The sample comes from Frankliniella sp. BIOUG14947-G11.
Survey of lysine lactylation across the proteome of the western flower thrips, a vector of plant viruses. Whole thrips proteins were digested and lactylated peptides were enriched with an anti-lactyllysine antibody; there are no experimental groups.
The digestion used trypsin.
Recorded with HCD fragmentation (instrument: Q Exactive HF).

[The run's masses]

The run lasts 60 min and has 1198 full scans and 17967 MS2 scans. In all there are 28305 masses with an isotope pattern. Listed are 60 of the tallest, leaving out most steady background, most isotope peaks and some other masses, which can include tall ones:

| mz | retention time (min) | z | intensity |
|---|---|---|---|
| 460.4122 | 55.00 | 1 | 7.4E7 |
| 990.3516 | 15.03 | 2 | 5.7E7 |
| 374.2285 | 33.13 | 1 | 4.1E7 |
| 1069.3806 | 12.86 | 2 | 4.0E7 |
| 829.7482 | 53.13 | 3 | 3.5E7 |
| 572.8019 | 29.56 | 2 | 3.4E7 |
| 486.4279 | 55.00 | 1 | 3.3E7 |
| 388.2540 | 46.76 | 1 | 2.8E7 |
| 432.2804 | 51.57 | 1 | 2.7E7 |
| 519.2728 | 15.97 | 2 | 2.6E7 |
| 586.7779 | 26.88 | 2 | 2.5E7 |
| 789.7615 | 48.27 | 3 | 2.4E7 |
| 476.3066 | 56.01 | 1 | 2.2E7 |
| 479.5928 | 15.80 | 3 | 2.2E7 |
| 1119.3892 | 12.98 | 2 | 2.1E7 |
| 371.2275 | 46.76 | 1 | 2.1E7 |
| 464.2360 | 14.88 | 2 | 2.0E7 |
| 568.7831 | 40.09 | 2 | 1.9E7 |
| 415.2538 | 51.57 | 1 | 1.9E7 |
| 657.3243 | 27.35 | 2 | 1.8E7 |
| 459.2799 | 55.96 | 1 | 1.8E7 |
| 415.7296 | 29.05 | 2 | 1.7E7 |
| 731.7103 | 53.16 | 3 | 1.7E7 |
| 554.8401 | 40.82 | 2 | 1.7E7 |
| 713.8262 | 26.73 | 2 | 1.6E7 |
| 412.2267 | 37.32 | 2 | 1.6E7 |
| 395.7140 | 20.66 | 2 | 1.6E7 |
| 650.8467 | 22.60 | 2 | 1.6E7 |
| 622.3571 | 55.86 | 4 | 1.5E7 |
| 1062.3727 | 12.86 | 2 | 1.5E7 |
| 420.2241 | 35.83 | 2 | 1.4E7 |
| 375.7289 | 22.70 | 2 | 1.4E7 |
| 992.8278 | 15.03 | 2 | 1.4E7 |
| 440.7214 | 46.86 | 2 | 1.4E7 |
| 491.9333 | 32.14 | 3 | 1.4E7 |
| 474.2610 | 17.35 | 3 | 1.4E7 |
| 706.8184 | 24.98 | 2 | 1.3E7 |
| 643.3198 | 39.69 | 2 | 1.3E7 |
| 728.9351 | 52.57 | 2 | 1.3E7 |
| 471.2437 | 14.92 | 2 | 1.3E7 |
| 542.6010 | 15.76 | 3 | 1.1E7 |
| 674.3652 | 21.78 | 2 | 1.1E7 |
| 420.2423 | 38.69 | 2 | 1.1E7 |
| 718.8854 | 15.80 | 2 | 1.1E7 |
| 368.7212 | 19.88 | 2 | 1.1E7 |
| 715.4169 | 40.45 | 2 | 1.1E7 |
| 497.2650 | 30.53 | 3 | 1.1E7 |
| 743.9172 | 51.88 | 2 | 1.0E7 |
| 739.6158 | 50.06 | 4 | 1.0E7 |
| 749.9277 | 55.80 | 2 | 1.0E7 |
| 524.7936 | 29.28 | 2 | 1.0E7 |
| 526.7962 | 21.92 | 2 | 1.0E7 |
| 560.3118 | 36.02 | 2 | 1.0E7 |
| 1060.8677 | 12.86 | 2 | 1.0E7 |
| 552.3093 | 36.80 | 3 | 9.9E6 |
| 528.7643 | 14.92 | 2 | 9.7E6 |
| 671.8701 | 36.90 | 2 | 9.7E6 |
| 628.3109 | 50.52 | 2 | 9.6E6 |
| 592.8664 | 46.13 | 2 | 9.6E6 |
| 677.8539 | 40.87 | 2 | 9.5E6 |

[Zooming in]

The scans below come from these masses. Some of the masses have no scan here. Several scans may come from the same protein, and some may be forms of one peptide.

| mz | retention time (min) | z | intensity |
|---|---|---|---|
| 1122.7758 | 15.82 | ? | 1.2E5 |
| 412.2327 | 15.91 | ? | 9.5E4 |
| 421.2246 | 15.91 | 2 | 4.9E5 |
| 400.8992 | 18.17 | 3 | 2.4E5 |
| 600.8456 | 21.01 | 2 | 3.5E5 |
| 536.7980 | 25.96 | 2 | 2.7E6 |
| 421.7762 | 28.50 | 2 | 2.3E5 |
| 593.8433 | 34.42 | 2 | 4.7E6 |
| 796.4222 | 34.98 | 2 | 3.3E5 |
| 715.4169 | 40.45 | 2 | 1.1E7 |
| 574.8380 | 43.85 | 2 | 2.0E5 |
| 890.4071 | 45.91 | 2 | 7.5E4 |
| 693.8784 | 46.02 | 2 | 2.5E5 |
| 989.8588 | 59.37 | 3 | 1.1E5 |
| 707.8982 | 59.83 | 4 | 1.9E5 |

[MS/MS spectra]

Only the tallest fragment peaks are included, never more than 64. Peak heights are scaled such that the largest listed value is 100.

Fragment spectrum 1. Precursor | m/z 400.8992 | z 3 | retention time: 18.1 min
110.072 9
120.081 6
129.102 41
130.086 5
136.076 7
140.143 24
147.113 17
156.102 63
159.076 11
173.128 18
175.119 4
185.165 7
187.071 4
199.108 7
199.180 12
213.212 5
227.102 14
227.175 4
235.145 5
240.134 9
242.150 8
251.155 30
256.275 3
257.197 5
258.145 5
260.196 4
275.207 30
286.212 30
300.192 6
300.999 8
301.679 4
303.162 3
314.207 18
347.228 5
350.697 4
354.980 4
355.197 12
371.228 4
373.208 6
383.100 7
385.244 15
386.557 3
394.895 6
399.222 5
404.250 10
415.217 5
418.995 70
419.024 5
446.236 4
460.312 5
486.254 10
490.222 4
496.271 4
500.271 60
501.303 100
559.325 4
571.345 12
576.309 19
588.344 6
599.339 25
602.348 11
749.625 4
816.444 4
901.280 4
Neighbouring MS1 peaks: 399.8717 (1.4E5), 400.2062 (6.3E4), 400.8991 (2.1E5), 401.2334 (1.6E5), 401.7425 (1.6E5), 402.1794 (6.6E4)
Best hit: K[Lactyl]LADVTPEKK
How sure: likely
Peaks accounted for: 147.113 y1 +K | 275.207 y2 +K | 404.250 y3 +E | 501.303 y4 +P | 251.155 y4 2+ | 602.348 y5 +T | 301.679 y5 2+ | 816.444 y7 +DV | 314.207 b2 +K[Lactyl]L | 385.244 b3 +A | 500.271 b4 +D | 599.339 b5 +V | 350.697 b6 2+ +T | 399.222 b7 2+ +P | 129.102 y1-H2O | 130.086 y1-NH3 | 257.197 y2-H2O | 242.150 y4-H2O 2+ | 173.128 a1 | 286.212 a2 | 571.345 a5 | 394.895 precursor-H2O 3+ | 159.076 AD-CO internal | 187.071 AD internal | 199.108 TP internal | 227.102 PE internal | 240.134 EK-H2O internal | 258.145 EK internal | 355.197 PEK internal

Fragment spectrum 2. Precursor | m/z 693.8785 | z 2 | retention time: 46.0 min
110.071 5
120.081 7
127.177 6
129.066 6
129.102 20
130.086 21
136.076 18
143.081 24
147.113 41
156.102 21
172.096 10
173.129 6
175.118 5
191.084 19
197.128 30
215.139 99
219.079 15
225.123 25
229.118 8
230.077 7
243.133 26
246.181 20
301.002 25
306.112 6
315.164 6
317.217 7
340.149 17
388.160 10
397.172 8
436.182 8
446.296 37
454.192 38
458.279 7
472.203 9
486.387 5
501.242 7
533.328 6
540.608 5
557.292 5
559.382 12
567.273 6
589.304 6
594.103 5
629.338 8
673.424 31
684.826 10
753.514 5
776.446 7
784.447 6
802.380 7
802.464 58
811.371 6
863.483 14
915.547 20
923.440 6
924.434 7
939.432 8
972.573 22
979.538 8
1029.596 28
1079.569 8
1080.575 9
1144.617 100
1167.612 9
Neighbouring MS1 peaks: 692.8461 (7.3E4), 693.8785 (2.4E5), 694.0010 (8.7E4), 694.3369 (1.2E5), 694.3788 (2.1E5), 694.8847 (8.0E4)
Best hit: EIDGGLENIK[Lactyl]VK
How sure: probable
Peaks accounted for: 147.113 y1 +K | 246.181 y2 +V | 446.296 y3 +K[Lactyl] | 559.382 y4 +I | 673.424 y5 +N | 802.464 y6 +E | 915.547 y7 +L | 458.279 y7 2+ | 972.573 y8 +G | 1029.596 y9 +G | 1144.617 y10 +D | 243.133 b2 +EI | 472.203 b5 +DGG | 129.102 y1-H2O | 130.086 y1-NH3 | 225.123 b2-H2O | 340.149 b3-H2O | 397.172 b4-H2O | 454.192 b5-H2O | 567.273 b6-H2O | 923.440 b9-H2O | 924.434 b9-NH3 | 215.139 a2 | 229.118 ID internal | 230.077 DGG internal | 557.292 ENIK[Lactyl] internal

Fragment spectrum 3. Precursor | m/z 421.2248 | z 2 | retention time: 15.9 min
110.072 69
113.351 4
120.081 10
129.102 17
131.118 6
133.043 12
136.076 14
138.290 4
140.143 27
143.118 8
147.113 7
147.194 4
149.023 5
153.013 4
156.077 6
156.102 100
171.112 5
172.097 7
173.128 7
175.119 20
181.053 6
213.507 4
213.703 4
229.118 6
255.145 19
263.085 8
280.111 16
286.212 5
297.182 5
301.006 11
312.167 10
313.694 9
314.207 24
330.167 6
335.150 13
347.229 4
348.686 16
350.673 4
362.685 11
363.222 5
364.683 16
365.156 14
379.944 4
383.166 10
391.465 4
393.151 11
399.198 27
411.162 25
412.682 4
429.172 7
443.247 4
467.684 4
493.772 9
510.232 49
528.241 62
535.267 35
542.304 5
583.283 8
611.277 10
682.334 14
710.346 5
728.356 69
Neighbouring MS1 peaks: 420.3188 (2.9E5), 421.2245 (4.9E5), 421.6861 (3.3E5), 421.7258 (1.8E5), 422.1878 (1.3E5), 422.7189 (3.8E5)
Best hit: LK[Lactyl]ESGHV
How sure: probable
Peaks accounted for: 255.145 y2 +HV | 312.167 y3 +G | 399.198 y4 +S | 528.241 y5 +E | 728.356 y6 +K[Lactyl] | 364.683 y6 2+ | 314.207 b2 +LK[Lactyl] | 443.247 b3 +E | 362.685 b6 2+ +SGH | 510.232 y5-H2O | 710.346 y6-H2O | 297.182 b2-NH3 | 286.212 a2 | 330.167 K[Lactyl]E internal | 411.162 ESGH internal | 110.072 immonium H

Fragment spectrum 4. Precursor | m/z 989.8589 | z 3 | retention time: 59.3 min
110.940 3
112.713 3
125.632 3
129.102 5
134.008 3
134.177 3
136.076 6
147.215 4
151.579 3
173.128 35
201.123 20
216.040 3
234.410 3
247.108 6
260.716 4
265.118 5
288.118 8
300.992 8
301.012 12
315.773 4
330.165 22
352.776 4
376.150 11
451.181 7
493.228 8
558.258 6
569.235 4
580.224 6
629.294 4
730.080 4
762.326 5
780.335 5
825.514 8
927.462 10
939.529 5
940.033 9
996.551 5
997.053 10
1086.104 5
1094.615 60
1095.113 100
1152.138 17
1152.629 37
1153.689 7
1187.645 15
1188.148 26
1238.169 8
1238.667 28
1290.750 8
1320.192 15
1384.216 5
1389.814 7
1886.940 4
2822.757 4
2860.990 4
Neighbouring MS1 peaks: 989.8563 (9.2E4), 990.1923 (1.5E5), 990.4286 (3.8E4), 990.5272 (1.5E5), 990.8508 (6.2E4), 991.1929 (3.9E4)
Best hit: TVEYTADPVNGFNAVVHK[Lactyl]QPLQAAVVK
How sure: likely
Peaks accounted for: 173.128 y3 2+ +VVK | 825.514 y8 | 1153.689 y10 +K[Lactyl]Q | 1290.750 y11 +H | 1389.814 y12 +V | 939.529 y17 2+ | 996.551 y18 2+ +N | 1094.615 y20 2+ +PV | 1152.138 y21 2+ +D | 1187.645 y22 2+ +A | 1238.169 y23 2+ +T | 1384.216 y25 2+ +EY | 201.123 b2 +TV | 330.165 b3 +E | 493.228 b4 +Y | 780.335 b7 +TAD | 129.102 y1-H2O | 1086.104 y20-NH3 2+ | 762.326 b7-H2O | 288.118 TAD internal | 451.181 YTAD internal | 136.076 immonium Y | 940.033 y17 2+ 13C | 997.053 y18 2+ 13C | 1095.113 y20 2+ 13C | 1188.148 y22 2+ 13C

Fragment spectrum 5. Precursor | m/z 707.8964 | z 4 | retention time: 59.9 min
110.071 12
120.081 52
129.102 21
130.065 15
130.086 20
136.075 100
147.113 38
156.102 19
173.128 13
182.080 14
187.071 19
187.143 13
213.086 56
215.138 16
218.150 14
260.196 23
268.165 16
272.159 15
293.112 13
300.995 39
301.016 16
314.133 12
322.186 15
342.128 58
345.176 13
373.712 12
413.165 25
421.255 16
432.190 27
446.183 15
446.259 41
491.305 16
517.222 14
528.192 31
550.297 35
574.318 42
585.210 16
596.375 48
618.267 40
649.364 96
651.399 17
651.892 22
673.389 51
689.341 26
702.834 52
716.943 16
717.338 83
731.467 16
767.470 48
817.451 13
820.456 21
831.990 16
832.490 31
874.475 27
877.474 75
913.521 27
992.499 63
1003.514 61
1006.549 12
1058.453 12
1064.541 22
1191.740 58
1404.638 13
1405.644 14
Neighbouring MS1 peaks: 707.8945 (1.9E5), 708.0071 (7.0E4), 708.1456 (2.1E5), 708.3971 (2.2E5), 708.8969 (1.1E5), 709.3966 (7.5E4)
Best hit: AIHVEVPAGEYETLQPIHISK[Lactyl]ILAK
How sure: likely
Peaks accounted for: 147.113 y1 +K | 218.150 y2 +A | 731.467 y6 | 491.305 y8 2+ +HI | 1191.740 y10 +PI | 596.375 y10 2+ | 716.943 y12 2+ +LQ | 767.470 y13 2+ +T | 831.990 y14 2+ +E | 913.521 y15 2+ +Y | 1006.549 y17 2+ +GE | 322.186 b3 +AIH | 421.255 b4 +V | 550.297 b5 +E | 649.364 b6 +V | 373.712 b7 2+ +P | 817.451 b8 +A | 874.475 b9 +G | 1003.514 b10 +E | 129.102 y1-H2O | 130.086 y1-NH3 | 651.399 y11-H2O 2+ | 651.892 y11-NH3 2+ | 268.165 VPA internal | 110.071 immonium H | 136.075 immonium Y | 832.490 y14 2+ 13C

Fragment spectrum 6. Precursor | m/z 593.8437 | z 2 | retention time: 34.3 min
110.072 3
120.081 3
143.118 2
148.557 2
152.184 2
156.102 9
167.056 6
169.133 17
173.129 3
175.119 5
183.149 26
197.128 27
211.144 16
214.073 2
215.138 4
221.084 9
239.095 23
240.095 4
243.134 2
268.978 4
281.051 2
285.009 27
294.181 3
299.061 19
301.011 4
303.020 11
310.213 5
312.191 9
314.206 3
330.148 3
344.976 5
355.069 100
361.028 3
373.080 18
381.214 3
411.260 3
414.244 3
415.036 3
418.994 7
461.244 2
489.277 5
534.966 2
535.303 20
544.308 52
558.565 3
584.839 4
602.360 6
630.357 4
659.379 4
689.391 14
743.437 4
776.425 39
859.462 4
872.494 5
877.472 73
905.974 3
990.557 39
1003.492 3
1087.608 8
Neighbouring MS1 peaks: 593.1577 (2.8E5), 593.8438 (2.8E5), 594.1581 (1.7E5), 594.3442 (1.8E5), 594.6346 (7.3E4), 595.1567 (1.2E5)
Best hit: VPLTSSLK[Lactyl]NR
How sure: probable
Peaks accounted for: 175.119 y1 +R | 489.277 y3 +K[Lactyl]N | 602.360 y4 +L | 689.391 y5 +S | 776.425 y6 +S | 877.472 y7 +T | 990.557 y8 +L | 1087.608 y9 +P | 544.308 y9 2+ | 197.128 b2 +VP | 310.213 b3 +L | 411.260 b4 +T | 859.462 y7-H2O | 535.303 y9-H2O 2+ | 169.133 a2 | 584.839 precursor-H2O 2+ | 183.149 PL-CO internal | 211.144 PL internal | 215.138 LT internal | 294.181 PLT-H2O internal | 312.191 PLT internal | 314.206 LK[Lactyl] internal

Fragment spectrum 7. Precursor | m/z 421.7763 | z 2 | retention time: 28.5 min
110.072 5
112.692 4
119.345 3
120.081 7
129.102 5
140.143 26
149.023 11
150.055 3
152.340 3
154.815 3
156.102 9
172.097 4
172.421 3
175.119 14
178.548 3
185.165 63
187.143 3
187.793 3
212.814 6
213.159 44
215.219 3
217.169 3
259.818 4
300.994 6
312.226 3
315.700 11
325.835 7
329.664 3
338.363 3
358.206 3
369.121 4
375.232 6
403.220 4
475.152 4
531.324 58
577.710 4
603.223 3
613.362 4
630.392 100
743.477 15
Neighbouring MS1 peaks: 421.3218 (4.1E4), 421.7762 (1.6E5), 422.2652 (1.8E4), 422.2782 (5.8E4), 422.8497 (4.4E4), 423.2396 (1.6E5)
Best hit: VLVGVK[Lactyl]R
How sure: probable
Peaks accounted for: 175.119 y1 +R | 375.232 y2 +K[Lactyl] | 531.324 y4 +GV | 630.392 y5 +V | 315.700 y5 2+ | 743.477 y6 +L | 213.159 b2 +VL | 312.226 b3 +V | 358.206 y2-NH3 | 613.362 y5-NH3 | 185.165 a2

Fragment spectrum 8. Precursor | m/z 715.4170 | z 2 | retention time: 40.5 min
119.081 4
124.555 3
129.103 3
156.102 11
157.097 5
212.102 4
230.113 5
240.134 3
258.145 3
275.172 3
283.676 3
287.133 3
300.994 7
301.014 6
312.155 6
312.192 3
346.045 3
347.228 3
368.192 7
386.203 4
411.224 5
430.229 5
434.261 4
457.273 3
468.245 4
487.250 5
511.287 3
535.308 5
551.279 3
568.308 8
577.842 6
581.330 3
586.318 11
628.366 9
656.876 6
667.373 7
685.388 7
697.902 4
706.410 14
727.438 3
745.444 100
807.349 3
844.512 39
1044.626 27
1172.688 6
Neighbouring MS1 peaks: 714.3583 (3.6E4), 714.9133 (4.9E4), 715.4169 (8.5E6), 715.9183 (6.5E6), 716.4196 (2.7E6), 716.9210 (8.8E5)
Best hit: VGTQK[Lactyl]VPLTSSLK
How sure: probable
Peaks accounted for: 347.228 y3 +SLK | 434.261 y4 +S | 535.308 y5 +T | 745.444 y7 +PL | 844.512 y8 +V | 1044.626 y9 +K[Lactyl] | 1172.688 y10 +Q | 157.097 b2 +VG | 258.145 b3 +T | 386.203 b4 +Q | 586.318 b5 +K[Lactyl] | 685.388 b6 +V | 727.438 y7-H2O | 577.842 y10-H2O 2+ | 628.366 y11-H2O 2+ | 656.876 y12-H2O 2+ | 240.134 b3-H2O | 368.192 b4-H2O | 568.308 b5-H2O | 667.373 b6-H2O | 129.103 a2 | 706.410 precursor-H2O 2+ | 212.102 TQ-H2O internal | 230.113 TQ internal | 287.133 GTQ internal | 312.192 PLT internal | 430.229 TQK[Lactyl] internal | 487.250 GTQK[Lactyl] internal

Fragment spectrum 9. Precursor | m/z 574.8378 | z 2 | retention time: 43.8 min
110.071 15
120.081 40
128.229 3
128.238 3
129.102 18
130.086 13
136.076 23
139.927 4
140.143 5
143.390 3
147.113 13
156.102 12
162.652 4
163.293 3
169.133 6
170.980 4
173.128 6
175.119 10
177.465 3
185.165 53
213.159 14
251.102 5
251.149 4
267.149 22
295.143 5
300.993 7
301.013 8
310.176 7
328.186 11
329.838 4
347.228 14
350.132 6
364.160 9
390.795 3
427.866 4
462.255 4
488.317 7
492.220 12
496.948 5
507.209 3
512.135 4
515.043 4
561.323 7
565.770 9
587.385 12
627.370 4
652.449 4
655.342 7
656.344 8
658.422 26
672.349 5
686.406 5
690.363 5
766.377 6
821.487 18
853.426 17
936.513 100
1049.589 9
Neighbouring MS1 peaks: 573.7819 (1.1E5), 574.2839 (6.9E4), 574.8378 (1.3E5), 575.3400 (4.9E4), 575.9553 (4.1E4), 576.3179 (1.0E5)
Best hit: VIDYAVK[Lactyl]IR
How sure: probable
Peaks accounted for: 175.119 y1 +R | 488.317 y3 +K[Lactyl]I | 587.385 y4 +V | 658.422 y5 +A | 821.487 y6 +Y | 936.513 y7 +D | 1049.589 y8 +I | 213.159 b2 +VI | 328.186 b3 +D | 310.176 b3-H2O | 185.165 a2 | 350.132 DYA internal | 136.076 immonium Y

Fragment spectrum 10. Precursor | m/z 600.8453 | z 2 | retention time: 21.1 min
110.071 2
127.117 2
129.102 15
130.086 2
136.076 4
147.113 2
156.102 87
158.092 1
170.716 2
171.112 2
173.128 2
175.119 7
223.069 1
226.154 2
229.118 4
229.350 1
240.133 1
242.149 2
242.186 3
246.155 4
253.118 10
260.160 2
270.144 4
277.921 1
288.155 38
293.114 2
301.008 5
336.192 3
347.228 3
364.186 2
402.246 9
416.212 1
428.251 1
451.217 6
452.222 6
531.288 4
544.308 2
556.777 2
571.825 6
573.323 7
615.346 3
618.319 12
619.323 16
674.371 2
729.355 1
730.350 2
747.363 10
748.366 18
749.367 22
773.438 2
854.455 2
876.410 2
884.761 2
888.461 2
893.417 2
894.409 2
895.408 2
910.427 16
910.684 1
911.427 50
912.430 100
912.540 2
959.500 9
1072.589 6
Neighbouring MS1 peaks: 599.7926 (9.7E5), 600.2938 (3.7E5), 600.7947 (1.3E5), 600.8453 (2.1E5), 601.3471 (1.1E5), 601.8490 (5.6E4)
Best hit: KLADVTPEK[Lactyl]K
How sure: possible
Peaks accounted for: 147.113 y1 +K | 347.228 y2 +K[Lactyl] | 573.323 y4 +PE | 674.371 y5 +T | 773.438 y6 +V | 888.461 y7 +D | 959.500 y8 +A | 1072.589 y9 +L | 242.186 b2 +KL | 428.251 b4 +AD | 854.455 b8 | 129.102 y1-H2O | 130.086 y1-NH3

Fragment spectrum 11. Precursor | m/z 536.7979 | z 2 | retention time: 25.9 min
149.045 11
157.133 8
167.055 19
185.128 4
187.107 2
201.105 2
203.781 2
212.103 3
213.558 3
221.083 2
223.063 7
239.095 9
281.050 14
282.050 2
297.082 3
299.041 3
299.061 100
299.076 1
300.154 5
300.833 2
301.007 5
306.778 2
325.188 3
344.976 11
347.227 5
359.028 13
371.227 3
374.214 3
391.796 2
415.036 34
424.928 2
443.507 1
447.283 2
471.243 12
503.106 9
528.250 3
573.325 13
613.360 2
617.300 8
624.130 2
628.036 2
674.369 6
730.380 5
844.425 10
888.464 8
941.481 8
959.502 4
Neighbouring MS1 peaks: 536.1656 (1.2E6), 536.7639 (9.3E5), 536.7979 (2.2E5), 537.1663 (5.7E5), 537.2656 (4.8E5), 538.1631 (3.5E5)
Best hit: LADVTPEK[Lactyl]K
How sure: likely
Alternatives: LADVTPEKK[Lactyl] - unlikely
Peaks accounted for under the best match: 347.227 y2 +K[Lactyl]K | 573.325 y4 +PE | 674.369 y5 +T | 888.464 y7 +DV | 959.502 y8 +A | 185.128 b2 +LA | 300.154 b3 +D | 157.133 a2

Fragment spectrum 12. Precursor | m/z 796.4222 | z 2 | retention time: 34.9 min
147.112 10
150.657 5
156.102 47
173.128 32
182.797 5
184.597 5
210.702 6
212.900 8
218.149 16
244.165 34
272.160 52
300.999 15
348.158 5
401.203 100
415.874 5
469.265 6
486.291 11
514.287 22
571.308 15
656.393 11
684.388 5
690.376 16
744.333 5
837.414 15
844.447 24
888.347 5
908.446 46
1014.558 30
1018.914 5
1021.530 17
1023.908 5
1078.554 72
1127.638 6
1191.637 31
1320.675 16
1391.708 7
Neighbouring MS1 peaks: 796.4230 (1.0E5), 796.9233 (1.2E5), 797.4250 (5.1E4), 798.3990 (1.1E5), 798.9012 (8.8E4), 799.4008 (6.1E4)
Best hit: K[Lactyl]AEIGIAM[Oxidation]GSGTAVAK
How sure: probable
Peaks accounted for: 147.112 y1 +K | 218.149 y2 +A | 690.376 y8 | 837.414 y9 +M[Oxidation] | 908.446 y10 +A | 1021.530 y11 +I | 1078.554 y12 +G | 1191.637 y13 +I | 1320.675 y14 +E | 1391.708 y15 +A | 272.160 b2 +K[Lactyl]A | 401.203 b3 +E | 514.287 b4 +I | 571.308 b5 +G | 684.388 b6 +I | 844.447 y10-CH4SO | 1014.558 y12-CH4SO | 1127.638 y13-CH4SO | 173.128 a1 | 244.165 a2 | 486.291 a4 | 656.393 a6

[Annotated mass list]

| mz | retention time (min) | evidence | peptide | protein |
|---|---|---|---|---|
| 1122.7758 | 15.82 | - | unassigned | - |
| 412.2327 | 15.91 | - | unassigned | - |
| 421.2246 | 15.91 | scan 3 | LK[Lactyl]ESGHV | Electron transfer flavoprotein subunit beta (A0A6J1SST6) |
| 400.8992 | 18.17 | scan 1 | K[Lactyl]LADVTPEKK (uncertain) | Calcium-transporting ATPase (A0A6J1T0Z0), if the peptide is right |
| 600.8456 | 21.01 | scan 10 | KLADVTPEK[Lactyl]K (only a guess) | Calcium-transporting ATPase (A0A6J1T0Z0), if the peptide is right |
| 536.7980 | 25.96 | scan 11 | LADVTPEK[Lactyl]K (uncertain) | Calcium-transporting ATPase (A0A6J1T0Z0), if the peptide is right |
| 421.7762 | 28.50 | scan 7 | VLVGVK[Lactyl]R | Electron transfer flavoprotein subunit beta (A0A6J1SST6) |
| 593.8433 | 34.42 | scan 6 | VPLTSSLK[Lactyl]NR | Calcium-transporting ATPase (A0A6J1T0Z0) |
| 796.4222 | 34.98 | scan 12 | K[Lactyl]AEIGIAM[Oxidation]GSGTAVAK | Calcium-transporting ATPase (A0A6J1T0Z0) |
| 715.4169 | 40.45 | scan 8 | VGTQK[Lactyl]VPLTSSLK | Calcium-transporting ATPase (A0A6J1T0Z0) |
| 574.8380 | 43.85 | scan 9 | VIDYAVK[Lactyl]IR | Electron transfer flavoprotein subunit beta (A0A6J1SST6) |
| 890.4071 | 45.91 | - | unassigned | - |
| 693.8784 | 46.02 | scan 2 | EIDGGLENIK[Lactyl]VK | Electron transfer flavoprotein subunit beta (A0A6J1SST6) |
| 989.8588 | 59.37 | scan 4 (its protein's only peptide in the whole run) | TVEYTADPVNGFNAVVHK[Lactyl]QPLQAAVVK (uncertain) | Cuticle protein 21-like isoform X1 (A0A6J1TP90), if the peptide is right (rests on one peptide) |
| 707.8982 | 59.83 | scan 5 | AIHVEVPAGEYETLQPIHISK[Lactyl]ILAK (uncertain) | Electron transfer flavoprotein subunit beta (A0A6J1SST6), if the peptide is right |

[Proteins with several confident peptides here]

- Scans 2, 3, 7 and 9: 4 peptides of Electron transfer flavoprotein subunit beta (LOC113210262, A0A6J1SST6, Frankliniella occidentalis). These scans cover residues 4-19, 163-174 and 247-253 of its 253 residues. Scan 5 may belong here too.
- Scans 6, 8 and 12: 3 peptides of Calcium-transporting ATPase (LOC113212421, A0A6J1T0Z0, Frankliniella occidentalis). These scans cover residues 530-544 and 713-728 of its 1001 residues. Scans 1, 10 and 11 may belong here too.